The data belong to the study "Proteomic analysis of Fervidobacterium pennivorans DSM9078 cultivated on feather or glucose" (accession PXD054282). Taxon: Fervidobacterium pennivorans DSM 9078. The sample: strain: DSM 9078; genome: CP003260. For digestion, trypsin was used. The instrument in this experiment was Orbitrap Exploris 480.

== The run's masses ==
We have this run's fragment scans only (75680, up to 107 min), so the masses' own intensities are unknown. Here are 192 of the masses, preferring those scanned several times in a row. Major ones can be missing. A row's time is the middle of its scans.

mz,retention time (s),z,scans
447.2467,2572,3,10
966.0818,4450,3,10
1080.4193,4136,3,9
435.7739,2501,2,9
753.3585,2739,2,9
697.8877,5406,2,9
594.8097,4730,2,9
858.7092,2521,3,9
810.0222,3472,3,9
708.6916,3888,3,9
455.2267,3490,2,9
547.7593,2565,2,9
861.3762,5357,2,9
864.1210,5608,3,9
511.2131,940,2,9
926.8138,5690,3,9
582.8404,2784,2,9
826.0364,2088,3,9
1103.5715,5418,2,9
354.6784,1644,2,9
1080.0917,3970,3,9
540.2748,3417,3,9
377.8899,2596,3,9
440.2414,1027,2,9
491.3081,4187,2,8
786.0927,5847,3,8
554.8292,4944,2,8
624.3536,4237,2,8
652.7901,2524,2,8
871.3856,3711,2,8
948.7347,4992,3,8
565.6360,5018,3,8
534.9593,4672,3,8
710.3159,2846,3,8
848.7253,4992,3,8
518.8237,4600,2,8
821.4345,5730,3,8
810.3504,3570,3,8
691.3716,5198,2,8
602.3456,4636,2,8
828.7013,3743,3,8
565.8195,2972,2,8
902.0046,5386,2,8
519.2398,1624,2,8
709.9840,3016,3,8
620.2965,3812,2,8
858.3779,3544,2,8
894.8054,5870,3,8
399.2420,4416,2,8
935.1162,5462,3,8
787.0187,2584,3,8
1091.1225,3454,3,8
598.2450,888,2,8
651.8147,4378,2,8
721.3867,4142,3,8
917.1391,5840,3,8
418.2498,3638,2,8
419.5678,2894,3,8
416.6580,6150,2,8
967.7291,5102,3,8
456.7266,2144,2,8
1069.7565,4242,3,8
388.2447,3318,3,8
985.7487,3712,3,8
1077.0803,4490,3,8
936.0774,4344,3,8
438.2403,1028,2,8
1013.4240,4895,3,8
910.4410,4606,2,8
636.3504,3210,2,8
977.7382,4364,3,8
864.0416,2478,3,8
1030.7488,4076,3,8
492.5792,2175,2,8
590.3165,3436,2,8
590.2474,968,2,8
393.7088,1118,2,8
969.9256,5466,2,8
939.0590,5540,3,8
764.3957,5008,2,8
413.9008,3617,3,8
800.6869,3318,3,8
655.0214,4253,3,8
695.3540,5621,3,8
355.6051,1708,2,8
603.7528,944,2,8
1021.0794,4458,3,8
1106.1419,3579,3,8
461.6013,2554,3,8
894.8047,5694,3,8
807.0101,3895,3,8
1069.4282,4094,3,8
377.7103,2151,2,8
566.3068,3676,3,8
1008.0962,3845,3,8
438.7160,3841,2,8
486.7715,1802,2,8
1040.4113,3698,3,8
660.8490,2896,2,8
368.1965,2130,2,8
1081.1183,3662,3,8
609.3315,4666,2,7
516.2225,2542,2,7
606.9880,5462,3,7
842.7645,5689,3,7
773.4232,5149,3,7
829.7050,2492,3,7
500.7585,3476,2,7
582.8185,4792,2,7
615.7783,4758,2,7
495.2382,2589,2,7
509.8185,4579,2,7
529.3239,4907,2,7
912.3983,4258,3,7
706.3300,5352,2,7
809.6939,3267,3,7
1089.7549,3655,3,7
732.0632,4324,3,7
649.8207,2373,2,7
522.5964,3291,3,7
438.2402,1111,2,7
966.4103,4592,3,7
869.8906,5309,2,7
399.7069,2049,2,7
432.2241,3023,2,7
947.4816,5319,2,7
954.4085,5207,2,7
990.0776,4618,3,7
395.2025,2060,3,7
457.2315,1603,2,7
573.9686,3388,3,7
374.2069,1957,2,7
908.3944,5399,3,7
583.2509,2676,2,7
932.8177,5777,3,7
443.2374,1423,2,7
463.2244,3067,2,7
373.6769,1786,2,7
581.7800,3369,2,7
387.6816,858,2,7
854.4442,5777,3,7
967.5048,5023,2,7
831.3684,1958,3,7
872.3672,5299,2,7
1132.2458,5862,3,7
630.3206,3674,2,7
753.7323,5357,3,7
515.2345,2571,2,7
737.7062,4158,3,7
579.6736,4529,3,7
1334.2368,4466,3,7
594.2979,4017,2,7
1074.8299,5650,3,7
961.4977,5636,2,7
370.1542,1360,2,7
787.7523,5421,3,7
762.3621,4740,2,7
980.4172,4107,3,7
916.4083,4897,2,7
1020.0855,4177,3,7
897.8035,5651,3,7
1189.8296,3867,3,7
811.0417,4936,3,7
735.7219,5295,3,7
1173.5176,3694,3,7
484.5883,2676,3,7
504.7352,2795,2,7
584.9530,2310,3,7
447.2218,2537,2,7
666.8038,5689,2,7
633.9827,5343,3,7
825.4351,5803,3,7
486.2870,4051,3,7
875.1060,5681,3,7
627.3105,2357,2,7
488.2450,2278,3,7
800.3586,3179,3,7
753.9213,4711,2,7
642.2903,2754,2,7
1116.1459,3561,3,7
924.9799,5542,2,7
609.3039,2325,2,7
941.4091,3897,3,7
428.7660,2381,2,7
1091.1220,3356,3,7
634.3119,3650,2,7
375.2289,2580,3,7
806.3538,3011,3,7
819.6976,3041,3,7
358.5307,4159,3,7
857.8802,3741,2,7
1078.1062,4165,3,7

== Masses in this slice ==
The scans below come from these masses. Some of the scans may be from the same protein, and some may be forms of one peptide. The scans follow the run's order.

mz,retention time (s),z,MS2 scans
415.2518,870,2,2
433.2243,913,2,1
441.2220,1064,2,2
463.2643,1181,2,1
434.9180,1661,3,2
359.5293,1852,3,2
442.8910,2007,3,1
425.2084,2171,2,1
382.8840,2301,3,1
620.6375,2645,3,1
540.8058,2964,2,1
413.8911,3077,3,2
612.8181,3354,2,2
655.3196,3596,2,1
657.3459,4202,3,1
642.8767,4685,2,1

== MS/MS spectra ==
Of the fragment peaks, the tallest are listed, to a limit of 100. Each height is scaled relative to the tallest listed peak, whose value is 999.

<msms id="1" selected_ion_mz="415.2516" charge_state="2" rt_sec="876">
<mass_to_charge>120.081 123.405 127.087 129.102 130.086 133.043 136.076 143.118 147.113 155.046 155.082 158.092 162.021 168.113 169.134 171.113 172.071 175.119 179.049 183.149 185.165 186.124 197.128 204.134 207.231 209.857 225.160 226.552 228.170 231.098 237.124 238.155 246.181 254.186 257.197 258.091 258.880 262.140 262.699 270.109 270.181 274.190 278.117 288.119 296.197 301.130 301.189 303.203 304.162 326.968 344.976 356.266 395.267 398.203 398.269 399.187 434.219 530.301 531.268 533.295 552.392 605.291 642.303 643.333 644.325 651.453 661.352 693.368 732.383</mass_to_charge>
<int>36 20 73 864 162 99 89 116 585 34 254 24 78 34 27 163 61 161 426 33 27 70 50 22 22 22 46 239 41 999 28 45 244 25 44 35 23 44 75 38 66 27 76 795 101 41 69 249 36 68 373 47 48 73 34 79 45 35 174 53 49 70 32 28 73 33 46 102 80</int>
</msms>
Peptide call: not identified

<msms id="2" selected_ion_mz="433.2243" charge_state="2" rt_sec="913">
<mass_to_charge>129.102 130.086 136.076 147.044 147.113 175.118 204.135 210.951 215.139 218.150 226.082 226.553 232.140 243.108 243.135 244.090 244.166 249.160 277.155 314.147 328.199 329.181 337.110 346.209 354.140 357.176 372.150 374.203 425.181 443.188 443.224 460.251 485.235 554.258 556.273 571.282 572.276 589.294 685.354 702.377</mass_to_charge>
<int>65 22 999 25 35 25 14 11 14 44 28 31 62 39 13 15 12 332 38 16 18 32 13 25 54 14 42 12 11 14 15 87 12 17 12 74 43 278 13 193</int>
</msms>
Peptide call: YLENQAK
Est. probability: 99%
Peaks accounted for: {"129.102": "y1-H2O", "130.086": "y1-NH3", "136.076": "immonium Y", "147.113": "y1", "215.139": "int(LE-CO)", "218.150": "y2", "243.108": "int(NQ)", "243.135": "int(LE)", "249.160": "a2", "277.155": "b2", "314.147": "int(NQA)", "328.199": "y3-H2O", "329.181": "y3-NH3", "346.209": "y3", "354.140": "int(ENQ-H2O)", "357.176": "int(LEN)", "372.150": "int(ENQ)", "443.188": "int(ENQA)", "443.224": "y4-NH3", "460.251": "y4", "485.235": "int(LENQ)", "571.282": "y5-H2O", "589.294": "y5", "685.354": "y6-NH3", "702.377": "y6"}

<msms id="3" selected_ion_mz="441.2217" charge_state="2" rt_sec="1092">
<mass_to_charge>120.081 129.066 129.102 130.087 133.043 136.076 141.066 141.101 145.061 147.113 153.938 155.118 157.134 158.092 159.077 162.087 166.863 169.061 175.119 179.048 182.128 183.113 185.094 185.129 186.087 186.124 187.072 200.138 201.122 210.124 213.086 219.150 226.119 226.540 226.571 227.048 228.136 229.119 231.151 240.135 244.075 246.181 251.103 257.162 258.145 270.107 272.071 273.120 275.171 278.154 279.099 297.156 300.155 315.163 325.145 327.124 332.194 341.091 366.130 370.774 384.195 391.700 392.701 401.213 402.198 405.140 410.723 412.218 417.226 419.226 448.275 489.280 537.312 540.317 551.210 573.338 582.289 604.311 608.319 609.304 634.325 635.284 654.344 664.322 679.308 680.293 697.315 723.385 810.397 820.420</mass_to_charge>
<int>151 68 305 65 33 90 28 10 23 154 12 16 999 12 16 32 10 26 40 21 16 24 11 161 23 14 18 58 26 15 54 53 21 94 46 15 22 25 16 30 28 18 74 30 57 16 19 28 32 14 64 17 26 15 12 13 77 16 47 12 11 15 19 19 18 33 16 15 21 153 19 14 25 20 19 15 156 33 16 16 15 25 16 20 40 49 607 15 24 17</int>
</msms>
Peptide call: AIDYSGQK
Est. probability: 99%
Peaks accounted for: {"129.102": "y1-H2O", "130.087": "y1-NH3", "136.076": "immonium Y", "145.061": "int(SG)", "147.113": "y1", "157.134": "a2", "158.092": "int(GQ-CO)", "185.129": "b2", "186.087": "int(GQ)", "201.122": "int(ID-CO)", "229.119": "int(ID)", "251.103": "int(YS)", "257.162": "y2-H2O", "258.145": "y2-NH3", "273.120": "int(SGQ)", "275.171": "y2", "279.099": "int(DY)", "300.155": "b3", "315.163": "y3-NH3", "332.194": "y3", "366.130": "int(DYS)", "401.213": "y4-H2O", "402.198": "y4-NH3", "419.226": "y4", "582.289": "y5", "679.308": "y6-H2O", "680.293": "y6-NH3", "697.315": "y6", "810.397": "y7"}

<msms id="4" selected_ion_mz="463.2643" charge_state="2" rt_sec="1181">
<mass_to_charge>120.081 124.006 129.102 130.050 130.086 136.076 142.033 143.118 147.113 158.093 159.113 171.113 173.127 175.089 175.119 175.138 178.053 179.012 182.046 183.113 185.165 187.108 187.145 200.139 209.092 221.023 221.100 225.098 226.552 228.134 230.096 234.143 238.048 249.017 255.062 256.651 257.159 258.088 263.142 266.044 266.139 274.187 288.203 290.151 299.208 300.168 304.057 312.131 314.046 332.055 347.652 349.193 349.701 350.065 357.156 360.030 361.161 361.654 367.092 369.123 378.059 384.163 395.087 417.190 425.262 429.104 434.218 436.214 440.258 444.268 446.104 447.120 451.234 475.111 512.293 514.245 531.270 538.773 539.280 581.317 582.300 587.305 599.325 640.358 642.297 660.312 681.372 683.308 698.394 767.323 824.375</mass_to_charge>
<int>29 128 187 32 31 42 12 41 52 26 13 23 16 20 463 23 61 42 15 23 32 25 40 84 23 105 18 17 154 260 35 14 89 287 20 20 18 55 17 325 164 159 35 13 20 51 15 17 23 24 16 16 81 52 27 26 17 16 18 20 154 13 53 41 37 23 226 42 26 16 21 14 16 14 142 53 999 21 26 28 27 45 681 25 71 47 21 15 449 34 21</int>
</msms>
Peptide call: GGIVSSHIR
Est. probability: 99%
Peaks accounted for: {"158.093": "y1-NH3", "175.119": "y1", "200.139": "a3", "228.134": "b3", "256.651": "y4++", "288.203": "y2", "300.168": "y5++", "312.131": "int(SSH)", "349.701": "y6++", "425.262": "y3", "512.293": "y4", "581.317": "y5-H2O", "582.300": "y5-NH3", "599.325": "y5", "681.372": "y6-NH3", "698.394": "y6"}

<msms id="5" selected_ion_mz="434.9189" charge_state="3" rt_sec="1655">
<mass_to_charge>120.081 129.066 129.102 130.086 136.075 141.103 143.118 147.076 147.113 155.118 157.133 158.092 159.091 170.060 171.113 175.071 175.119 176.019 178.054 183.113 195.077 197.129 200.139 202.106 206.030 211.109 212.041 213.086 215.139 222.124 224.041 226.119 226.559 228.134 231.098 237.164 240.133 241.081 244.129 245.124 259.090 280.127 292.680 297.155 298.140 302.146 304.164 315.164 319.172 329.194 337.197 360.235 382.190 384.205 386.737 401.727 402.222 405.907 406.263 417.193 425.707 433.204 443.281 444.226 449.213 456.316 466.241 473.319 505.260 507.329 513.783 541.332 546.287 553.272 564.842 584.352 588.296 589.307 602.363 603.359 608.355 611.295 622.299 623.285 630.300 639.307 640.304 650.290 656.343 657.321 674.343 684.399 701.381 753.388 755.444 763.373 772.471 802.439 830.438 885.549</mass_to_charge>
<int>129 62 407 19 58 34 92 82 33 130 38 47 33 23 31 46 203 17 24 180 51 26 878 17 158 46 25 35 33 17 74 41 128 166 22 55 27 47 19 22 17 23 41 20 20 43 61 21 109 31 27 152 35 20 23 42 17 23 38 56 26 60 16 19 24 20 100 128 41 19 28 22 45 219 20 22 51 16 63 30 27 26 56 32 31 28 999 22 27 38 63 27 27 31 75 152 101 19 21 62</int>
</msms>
Peptide call: SSDKLGLELGKR
Est. probability: 99%
Peaks accounted for: {"147.076": "a2", "158.092": "y1-NH3", "175.071": "b2", "175.119": "y1", "237.164": "y4++", "292.680": "y5-H2O++", "360.235": "y3", "386.737": "y7++", "405.907": "y11+++", "443.281": "y8++", "473.319": "y4", "507.329": "y9++", "564.842": "y10++", "584.352": "y5-H2O", "588.296": "b6", "602.363": "y5", "608.355": "y11++", "701.381": "b7", "755.444": "y7-NH3", "772.471": "y7", "830.438": "b8", "885.549": "y8"}
Probable second peptide in the scan: EEEIKQLEER/3 at m/z 434.89, with b2 259.090, y2 304.164, y3 433.204, y4 546.287, y5 674.343, y6 802.439

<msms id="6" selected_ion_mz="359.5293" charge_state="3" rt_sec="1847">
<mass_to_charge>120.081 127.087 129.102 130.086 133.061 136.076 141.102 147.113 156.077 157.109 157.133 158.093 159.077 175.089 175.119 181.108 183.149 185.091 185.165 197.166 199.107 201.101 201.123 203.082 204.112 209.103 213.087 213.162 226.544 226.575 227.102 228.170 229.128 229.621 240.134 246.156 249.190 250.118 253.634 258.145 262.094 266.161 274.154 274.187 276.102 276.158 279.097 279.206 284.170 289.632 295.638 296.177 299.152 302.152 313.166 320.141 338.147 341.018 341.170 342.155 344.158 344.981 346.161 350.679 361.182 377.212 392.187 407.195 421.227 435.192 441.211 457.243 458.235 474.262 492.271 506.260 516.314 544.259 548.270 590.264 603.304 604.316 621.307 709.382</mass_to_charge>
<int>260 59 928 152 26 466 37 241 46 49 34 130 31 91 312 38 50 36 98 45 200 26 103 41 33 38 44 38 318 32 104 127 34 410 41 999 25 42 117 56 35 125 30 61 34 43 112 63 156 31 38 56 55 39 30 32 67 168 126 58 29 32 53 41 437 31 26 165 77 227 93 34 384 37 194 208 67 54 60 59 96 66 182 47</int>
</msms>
Peptide call: VKYDLPDAR
Est. probability: 95%
Peaks accounted for: {"136.076": "immonium Y", "157.109": "y1-H2O", "158.093": "y1-NH3", "175.119": "y1", "228.170": "b2", "229.128": "y2-NH3", "229.621": "y4++", "246.156": "y2", "253.634": "b4++", "344.158": "y3-NH3", "361.182": "y3", "407.195": "int(KYD)", "441.211": "y4-NH3", "458.235": "y4", "506.260": "b4"}

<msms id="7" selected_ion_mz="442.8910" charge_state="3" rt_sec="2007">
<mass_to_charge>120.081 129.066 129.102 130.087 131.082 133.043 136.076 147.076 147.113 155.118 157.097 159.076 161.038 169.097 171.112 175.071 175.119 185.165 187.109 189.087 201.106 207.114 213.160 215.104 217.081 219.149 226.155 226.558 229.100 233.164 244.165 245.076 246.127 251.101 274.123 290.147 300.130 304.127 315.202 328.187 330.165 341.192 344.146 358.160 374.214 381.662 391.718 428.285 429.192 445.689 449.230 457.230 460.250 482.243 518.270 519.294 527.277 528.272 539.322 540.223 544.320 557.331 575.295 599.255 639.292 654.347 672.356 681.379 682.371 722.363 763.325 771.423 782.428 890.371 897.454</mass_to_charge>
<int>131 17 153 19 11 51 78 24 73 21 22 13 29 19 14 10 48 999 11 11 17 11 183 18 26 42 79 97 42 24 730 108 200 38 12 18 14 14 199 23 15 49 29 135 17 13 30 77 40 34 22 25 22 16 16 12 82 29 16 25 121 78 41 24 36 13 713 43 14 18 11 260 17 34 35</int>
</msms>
Peptide call: C(+57.02)IGVDTHGLAQR
Est. probability: 90%
Peaks accounted for: {"133.043": "a1", "175.119": "y1", "246.127": "a2", "274.123": "b2", "341.192": "y6++", "374.214": "y3", "391.718": "y7++", "449.230": "y8++", "518.270": "y10-H2O++", "527.277": "y10++", "544.320": "y5", "681.379": "y6", "782.428": "y7", "897.454": "y8"}
Probable second peptide in the scan: LVDEIAPK/2 at m/z 442.76, with y1 147.113, b2 213.160, y2 244.165, y3 315.202, b3 328.187, y4 428.285, b4 457.230, y5 557.331, y6 672.356, y7 771.423

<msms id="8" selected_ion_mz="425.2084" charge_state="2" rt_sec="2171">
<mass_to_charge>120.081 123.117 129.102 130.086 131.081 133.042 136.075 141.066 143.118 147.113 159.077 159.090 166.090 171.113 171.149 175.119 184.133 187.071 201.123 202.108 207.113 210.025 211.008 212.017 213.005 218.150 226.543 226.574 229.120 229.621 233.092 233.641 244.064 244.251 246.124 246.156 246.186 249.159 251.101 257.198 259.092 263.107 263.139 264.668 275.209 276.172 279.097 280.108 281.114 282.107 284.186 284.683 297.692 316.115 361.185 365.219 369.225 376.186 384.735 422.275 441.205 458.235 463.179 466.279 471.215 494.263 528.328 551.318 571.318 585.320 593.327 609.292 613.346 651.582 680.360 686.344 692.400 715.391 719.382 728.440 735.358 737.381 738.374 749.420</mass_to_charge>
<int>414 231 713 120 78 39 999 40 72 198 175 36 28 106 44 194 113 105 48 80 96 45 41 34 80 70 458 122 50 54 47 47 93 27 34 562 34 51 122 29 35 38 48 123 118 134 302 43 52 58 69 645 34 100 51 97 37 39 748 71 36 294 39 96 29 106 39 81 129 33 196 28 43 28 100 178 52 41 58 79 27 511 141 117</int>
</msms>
Relative to scan 6, this peptide measures about 227.16 Da lighter. Recurring here: that scan's y1, y2, y3, y4 and y4++. Shifted by that mass: scan 6's b4 to 279.097 (b2 here).
Peptide call: YDLPDAR
Est. probability: 99%
Peaks accounted for: {"136.075": "immonium Y", "175.119": "y1", "229.621": "y4++", "246.156": "y2", "251.101": "a2", "279.097": "b2", "361.185": "y3", "441.205": "y4-NH3", "458.235": "y4", "571.318": "y5", "686.344": "y6"}
Probable second peptide in the scan: TGVVEFAK/2 at m/z 425.74, with y1 147.113, b2 159.077, y2 218.150, y3 365.219, y4 494.263, y5 593.327, y6 692.400, y7 749.420

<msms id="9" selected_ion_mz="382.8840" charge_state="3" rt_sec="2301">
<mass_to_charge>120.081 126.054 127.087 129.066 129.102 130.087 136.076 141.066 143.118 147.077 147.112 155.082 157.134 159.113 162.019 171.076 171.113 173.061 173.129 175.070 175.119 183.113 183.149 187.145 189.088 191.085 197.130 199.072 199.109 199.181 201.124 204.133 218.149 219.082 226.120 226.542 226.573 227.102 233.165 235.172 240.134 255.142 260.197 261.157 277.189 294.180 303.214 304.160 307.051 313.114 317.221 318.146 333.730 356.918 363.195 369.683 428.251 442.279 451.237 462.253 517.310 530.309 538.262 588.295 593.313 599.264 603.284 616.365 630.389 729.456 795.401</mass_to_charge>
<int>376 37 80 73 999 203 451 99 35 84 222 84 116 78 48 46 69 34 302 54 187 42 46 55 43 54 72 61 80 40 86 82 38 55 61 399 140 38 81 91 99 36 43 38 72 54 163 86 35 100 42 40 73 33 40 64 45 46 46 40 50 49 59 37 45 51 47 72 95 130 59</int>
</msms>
Relative to scan 5, this peptide measures about 156.10 Da lighter. The peaks in common include that scan's b2 and b6. Shifted by that mass, divided by the ion's charge: scan 5's y3 to 204.133 (y2 here), y4 to 317.221 (y3 here), y4++ to 159.113 (y3++ here), y7 to 616.365 (y6 here), y8 to 729.456 (y7 here).
Peptide call: SSDKLGLELGK
Est. probability: 99%
Peaks accounted for: {"129.102": "y1-H2O", "130.087": "y1-NH3", "147.077": "a2", "147.112": "y1", "159.113": "y3++", "175.070": "b2", "204.133": "y2", "317.221": "y3", "428.251": "y4-H2O", "530.309": "y10++", "588.295": "b6", "616.365": "y6", "729.456": "y7"}

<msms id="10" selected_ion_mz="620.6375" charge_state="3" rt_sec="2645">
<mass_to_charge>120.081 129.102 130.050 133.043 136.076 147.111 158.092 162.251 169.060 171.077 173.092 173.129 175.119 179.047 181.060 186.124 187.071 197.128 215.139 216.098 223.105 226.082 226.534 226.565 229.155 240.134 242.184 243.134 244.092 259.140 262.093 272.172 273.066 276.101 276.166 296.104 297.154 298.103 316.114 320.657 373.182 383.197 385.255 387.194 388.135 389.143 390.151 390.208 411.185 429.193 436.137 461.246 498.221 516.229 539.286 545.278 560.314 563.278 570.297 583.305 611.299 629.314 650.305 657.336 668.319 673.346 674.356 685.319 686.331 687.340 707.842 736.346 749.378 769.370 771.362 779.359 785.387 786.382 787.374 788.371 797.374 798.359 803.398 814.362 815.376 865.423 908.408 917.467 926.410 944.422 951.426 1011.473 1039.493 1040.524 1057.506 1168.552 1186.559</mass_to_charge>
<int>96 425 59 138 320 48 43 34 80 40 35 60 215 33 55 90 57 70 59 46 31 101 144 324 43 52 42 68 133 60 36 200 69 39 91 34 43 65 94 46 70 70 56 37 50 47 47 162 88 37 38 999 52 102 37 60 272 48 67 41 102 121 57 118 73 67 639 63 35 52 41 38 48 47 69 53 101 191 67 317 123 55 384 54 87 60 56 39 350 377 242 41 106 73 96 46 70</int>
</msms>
Peptide call: EGEIKEEEIENVANTR
Est. probability: 99%
Peaks accounted for: {"158.092": "y1-NH3", "169.060": "b2-H2O", "175.119": "y1", "187.071": "b2", "215.139": "int(EI-CO)", "216.098": "int(NT)", "226.082": "int(EN-H2O)", "242.184": "int(IK)", "243.134": "int(EI)", "244.092": "int(EN)", "259.140": "y2-NH3", "276.166": "y2", "298.103": "b3-H2O", "316.114": "b3", "373.182": "y3-NH3", "388.135": "int(EEE)", "390.208": "y3", "411.185": "b4-H2O", "429.193": "b4", "461.246": "y4", "516.229": "int(KEEE)", "539.286": "b5-H2O", "560.314": "y5", "657.336": "y6-NH3", "668.319": "b6-H2O", "674.356": "y6", "686.331": "b6", "707.842": "y12-NH3++", "785.387": "y7-H2O", "797.374": "b7-H2O", "803.398": "y7", "815.376": "b7", "926.410": "b8-H2O", "944.422": "b8", "1039.493": "b9-H2O", "1057.506": "b9"}

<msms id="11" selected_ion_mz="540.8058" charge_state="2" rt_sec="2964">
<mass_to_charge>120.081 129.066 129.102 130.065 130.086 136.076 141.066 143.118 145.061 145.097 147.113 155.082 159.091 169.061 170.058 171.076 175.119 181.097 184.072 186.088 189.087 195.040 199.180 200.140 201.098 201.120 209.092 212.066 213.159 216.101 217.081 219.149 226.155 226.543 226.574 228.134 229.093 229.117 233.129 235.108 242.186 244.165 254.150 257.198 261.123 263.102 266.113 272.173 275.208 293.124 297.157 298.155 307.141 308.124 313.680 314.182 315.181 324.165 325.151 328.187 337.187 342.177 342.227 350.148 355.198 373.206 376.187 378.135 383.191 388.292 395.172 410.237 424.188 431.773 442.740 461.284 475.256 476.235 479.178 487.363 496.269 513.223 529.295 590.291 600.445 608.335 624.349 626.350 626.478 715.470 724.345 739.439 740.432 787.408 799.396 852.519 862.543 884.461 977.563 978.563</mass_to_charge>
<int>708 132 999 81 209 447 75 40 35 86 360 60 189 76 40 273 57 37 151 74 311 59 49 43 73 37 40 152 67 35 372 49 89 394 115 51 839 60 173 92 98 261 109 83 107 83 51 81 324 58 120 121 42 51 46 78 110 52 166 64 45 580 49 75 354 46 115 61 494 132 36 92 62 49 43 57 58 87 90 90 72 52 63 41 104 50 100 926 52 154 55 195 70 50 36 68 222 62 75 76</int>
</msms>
Peptide call: NNLIPGVEPK
Est. probability: 99%
Peaks accounted for: {"129.102": "y1-H2O", "130.086": "y1-NH3", "147.113": "y1", "201.098": "a2", "212.066": "b2-NH3", "226.155": "y2-H2O", "229.093": "b2", "244.165": "y2", "254.150": "int(PGV)", "313.680": "y6++", "314.182": "a3", "324.165": "b3-H2O", "325.151": "b3-NH3", "342.177": "b3", "355.198": "y3-H2O", "373.206": "y3", "383.191": "int(PGVE)", "529.295": "y5", "608.335": "y6-H2O", "626.350": "y6", "739.439": "y7", "852.519": "y8"}

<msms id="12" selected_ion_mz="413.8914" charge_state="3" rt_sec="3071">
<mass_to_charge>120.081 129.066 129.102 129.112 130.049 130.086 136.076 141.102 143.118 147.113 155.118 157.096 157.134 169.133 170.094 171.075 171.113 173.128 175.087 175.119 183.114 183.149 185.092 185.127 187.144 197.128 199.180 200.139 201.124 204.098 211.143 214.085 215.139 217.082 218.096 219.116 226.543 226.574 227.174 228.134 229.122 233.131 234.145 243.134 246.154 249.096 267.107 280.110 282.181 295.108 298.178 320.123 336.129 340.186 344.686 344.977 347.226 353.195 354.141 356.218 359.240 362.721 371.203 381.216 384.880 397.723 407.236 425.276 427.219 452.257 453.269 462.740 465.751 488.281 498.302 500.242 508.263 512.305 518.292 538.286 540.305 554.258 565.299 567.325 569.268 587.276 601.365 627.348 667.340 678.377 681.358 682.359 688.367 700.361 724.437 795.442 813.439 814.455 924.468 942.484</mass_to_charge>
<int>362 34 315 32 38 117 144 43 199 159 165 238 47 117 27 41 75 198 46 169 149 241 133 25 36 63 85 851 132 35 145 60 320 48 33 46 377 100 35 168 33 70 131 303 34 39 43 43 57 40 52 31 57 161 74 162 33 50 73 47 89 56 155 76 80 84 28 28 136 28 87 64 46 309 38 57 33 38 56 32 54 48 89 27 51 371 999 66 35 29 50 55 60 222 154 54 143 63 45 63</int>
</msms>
Peptide call: SPLELLSEHSK
Est. probability: 99%
Peaks accounted for: {"129.102": "y1-H2O", "130.086": "y1-NH3", "147.113": "y1", "157.096": "a2", "185.092": "b2", "234.145": "y2", "298.178": "b3", "336.129": "int(SEH-H2O)", "340.186": "int(PLE)", "353.195": "y3-H2O", "354.141": "int(SEH)", "356.218": "int(LEL)", "371.203": "y3", "384.880": "y10+++", "427.219": "b4", "453.269": "int(PLEL)", "462.740": "y8-H2O++", "500.242": "y4", "512.305": "a5", "540.305": "b5", "569.268": "y5-H2O", "587.276": "y5", "682.359": "y6-H2O", "700.361": "y6", "795.442": "y7-H2O", "813.439": "y7", "924.468": "y8-H2O", "942.484": "y8"}

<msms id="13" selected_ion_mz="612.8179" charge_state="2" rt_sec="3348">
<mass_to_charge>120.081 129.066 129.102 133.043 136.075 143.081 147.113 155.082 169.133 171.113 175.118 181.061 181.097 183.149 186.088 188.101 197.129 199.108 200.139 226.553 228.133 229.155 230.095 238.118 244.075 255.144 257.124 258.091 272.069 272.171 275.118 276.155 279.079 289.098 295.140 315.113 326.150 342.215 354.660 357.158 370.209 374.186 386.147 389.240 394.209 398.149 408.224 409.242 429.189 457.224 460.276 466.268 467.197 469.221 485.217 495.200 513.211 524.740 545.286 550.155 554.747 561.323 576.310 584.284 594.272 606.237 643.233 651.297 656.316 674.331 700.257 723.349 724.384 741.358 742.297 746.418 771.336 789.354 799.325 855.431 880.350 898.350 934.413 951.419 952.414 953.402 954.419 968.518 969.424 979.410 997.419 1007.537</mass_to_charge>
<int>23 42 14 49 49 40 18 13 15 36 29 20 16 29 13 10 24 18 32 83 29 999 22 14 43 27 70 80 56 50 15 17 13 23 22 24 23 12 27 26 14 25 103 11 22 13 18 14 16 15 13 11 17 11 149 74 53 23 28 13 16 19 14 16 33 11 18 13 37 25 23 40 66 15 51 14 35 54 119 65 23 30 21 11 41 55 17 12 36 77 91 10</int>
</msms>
Peptide call: AANLMYTAIEK
Est. probability: 90%
Peaks accounted for: {"129.102": "y1-H2O", "136.075": "immonium Y", "143.081": "b2", "147.113": "y1", "257.124": "b3", "276.155": "y2", "342.215": "a4", "370.209": "b4", "389.240": "y3", "460.276": "y4", "561.323": "y5", "724.384": "y6", "855.431": "y7", "968.518": "y8"}

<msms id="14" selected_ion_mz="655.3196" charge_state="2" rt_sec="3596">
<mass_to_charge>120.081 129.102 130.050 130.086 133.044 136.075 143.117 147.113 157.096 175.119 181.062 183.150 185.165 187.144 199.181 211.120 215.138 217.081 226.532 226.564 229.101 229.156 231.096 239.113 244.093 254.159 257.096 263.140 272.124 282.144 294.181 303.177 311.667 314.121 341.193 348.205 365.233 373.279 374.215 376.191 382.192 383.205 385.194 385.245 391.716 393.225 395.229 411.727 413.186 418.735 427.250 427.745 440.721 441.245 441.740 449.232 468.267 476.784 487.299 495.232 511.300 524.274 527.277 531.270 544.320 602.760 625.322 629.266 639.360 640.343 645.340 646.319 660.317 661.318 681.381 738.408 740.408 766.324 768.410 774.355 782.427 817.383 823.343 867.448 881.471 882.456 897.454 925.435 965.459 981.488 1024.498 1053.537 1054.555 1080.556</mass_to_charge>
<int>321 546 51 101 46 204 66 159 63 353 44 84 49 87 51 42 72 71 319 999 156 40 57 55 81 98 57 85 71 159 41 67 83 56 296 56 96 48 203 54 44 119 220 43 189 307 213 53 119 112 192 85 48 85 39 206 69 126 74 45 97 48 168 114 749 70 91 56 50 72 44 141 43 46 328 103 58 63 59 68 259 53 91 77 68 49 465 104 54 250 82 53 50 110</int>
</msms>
Compared with scan 7, this peptide measures about 17.03 Da lighter. Shared peaks include scan 7's y5, y6, y6++, y7, y7++, y8, y8++ and y10++. Shifted by that mass: scan 7's b2 to 257.096.
Peptide call: C(+39.99)IGVDTHGLAQR
Est. probability: 75%
Other contenders: other [25%]
Peaks accounted for: {"175.119": "y1", "229.101": "a2", "257.096": "b2", "272.124": "int(GVD)", "303.177": "y2", "314.121": "b3", "341.193": "y6++", "374.215": "y3", "383.205": "y7-NH3++", "391.716": "y7++", "413.186": "b4", "440.721": "y8-NH3++", "449.232": "y8++", "487.299": "y4", "495.232": "b10-H2O++", "527.277": "y10++", "544.320": "y5", "629.266": "b6", "646.319": "precursor-H2O++", "681.381": "y6", "766.324": "b7", "782.427": "y7", "823.343": "b8", "897.454": "y8", "1053.537": "y10"}

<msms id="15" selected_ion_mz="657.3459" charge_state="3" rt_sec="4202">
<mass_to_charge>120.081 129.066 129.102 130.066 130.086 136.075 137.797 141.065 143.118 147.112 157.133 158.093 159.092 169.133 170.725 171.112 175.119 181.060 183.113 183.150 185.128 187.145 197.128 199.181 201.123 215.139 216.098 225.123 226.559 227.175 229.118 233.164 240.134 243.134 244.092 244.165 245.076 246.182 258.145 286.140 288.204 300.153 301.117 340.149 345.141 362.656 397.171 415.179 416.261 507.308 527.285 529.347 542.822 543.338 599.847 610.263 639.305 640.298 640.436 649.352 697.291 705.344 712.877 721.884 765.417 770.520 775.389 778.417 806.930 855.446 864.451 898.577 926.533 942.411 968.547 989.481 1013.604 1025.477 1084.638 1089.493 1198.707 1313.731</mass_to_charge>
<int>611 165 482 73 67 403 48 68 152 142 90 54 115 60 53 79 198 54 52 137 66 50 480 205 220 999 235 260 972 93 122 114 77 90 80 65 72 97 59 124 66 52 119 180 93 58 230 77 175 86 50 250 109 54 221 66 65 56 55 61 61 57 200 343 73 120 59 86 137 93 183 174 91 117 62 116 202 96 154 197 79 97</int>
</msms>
Peptide call: EIDGLEDNADQLKLQLR
Est. probability: 99%
Peaks accounted for: {"158.093": "y1-NH3", "175.119": "y1", "215.139": "a2", "225.123": "b2-H2O", "243.134": "b2", "286.140": "int(IDG)", "288.204": "y2", "300.153": "int(GLE)", "340.149": "b3-H2O", "397.171": "b4-H2O", "415.179": "b4", "416.261": "y3", "507.308": "y8++", "529.347": "y4", "542.822": "y9++", "599.847": "y10++", "639.305": "b6-H2O", "712.877": "y12-H2O++", "721.884": "y12++", "770.520": "y6", "778.417": "y13++", "806.930": "y14++", "855.446": "y15-H2O++", "864.451": "y15++", "898.577": "y7", "1013.604": "y8", "1084.638": "y9", "1198.707": "y10", "1313.731": "y11"}

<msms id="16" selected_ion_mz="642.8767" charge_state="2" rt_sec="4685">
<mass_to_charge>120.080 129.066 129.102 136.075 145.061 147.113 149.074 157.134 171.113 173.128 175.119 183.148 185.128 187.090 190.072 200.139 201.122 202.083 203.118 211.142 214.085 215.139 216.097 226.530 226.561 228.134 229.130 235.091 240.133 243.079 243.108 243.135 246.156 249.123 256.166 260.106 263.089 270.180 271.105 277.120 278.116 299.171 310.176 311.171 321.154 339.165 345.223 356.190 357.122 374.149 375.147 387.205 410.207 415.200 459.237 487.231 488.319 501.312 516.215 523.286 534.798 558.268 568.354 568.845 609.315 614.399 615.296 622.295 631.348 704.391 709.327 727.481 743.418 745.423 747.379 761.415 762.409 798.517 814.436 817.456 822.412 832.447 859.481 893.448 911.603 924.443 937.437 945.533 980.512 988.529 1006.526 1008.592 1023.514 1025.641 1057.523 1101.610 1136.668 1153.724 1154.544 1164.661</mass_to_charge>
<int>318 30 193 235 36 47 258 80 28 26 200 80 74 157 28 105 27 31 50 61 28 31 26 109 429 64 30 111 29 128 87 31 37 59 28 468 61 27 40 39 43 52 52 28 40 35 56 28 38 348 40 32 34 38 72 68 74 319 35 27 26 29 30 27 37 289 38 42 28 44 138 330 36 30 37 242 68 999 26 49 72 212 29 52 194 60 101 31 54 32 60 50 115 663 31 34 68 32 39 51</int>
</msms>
Peptide call: MQNIALLGVVAR
Est. probability: 99%
Peaks accounted for: {"157.134": "int(IA-CO)", "171.113": "int(LG)", "175.119": "y1", "185.128": "int(IA)", "200.139": "int(NI-CO)", "228.134": "int(NI)", "229.130": "y2-NH3", "243.079": "b2-NH3", "243.108": "int(QN)", "246.156": "y2", "256.166": "int(GVV)", "260.106": "b2", "270.180": "int(LGV)", "299.171": "int(NIA)", "345.223": "y3", "356.190": "int(QNI)", "357.122": "b3-NH3", "374.149": "b3", "459.237": "a4", "487.231": "b4", "501.312": "y5", "558.268": "b5", "568.845": "y11-NH3++", "614.399": "y6", "727.481": "y7", "798.517": "y8", "911.603": "y9", "1025.641": "y10", "1136.668": "y11-NH3"}

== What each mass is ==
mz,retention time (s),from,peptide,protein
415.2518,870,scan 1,unknown,-
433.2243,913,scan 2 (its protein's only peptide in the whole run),YLENQAK,"Multisubunit Na+/H+ antiporter, MnhF subunit (H9UEX5) (rests on one peptide)"
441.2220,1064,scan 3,AIDYSGQK,"2-oxoacid:ferredoxin oxidoreductase, gamma subunit (H9UAA0)"
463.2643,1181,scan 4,GGIVSSHIR,"2-oxoacid:ferredoxin oxidoreductase, gamma subunit (H9UAA0)"
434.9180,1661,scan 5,SSDKLGLELGKR,Phosphate transport regulator related to PhoU (H9UBP3)
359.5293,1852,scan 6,VKYDLPDAR,"2-oxoacid:ferredoxin oxidoreductase, gamma subunit (H9UAA0)"
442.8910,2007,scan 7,C(+57.02)IGVDTHGLAQR,"2-oxoacid:ferredoxin oxidoreductase, gamma subunit (H9UAA0)"
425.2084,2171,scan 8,YDLPDAR,"2-oxoacid:ferredoxin oxidoreductase, gamma subunit (H9UAA0)"
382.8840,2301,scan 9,SSDKLGLELGK,Phosphate transport regulator related to PhoU (H9UBP3)
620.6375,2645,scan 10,EGEIKEEEIENVANTR,"2-oxoacid:ferredoxin oxidoreductase, gamma subunit (H9UAA0)"
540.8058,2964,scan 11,NNLIPGVEPK,"2-oxoacid:ferredoxin oxidoreductase, gamma subunit (H9UAA0)"
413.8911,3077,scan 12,SPLELLSEHSK,Phosphate transport regulator related to PhoU (H9UBP3)
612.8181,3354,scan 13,AANLMYTAIEK,Phosphate transport regulator related to PhoU (H9UBP3)
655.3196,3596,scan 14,C(+39.99)IGVDTHGLAQR (uncertain),"2-oxoacid:ferredoxin oxidoreductase, gamma subunit (H9UAA0), if the peptide is right"
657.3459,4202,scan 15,EIDGLEDNADQLKLQLR,Phosphate transport regulator related to PhoU (H9UBP3)
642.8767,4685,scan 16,MQNIALLGVVAR,"2-oxoacid:ferredoxin oxidoreductase, gamma subunit (H9UAA0)"

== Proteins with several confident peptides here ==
- Scans 3, 4, 6, 7, 8, 10, 11 and 16: 8 peptides of 2-oxoacid:ferredoxin oxidoreductase, gamma subunit (Ferpe_0302, H9UAA0). These scans cover residues 26-54, 109-124 and 131-161 of its 190 residues. Scan 14 may belong here too.
- Scans 5, 9, 12, 13 and 15: 5 peptides of Phosphate transport regulator related to PhoU (Ferpe_0820, H9UBP3). These scans cover residues 13-23, 28-38, 51-67 and 170-181 of its 224 residues.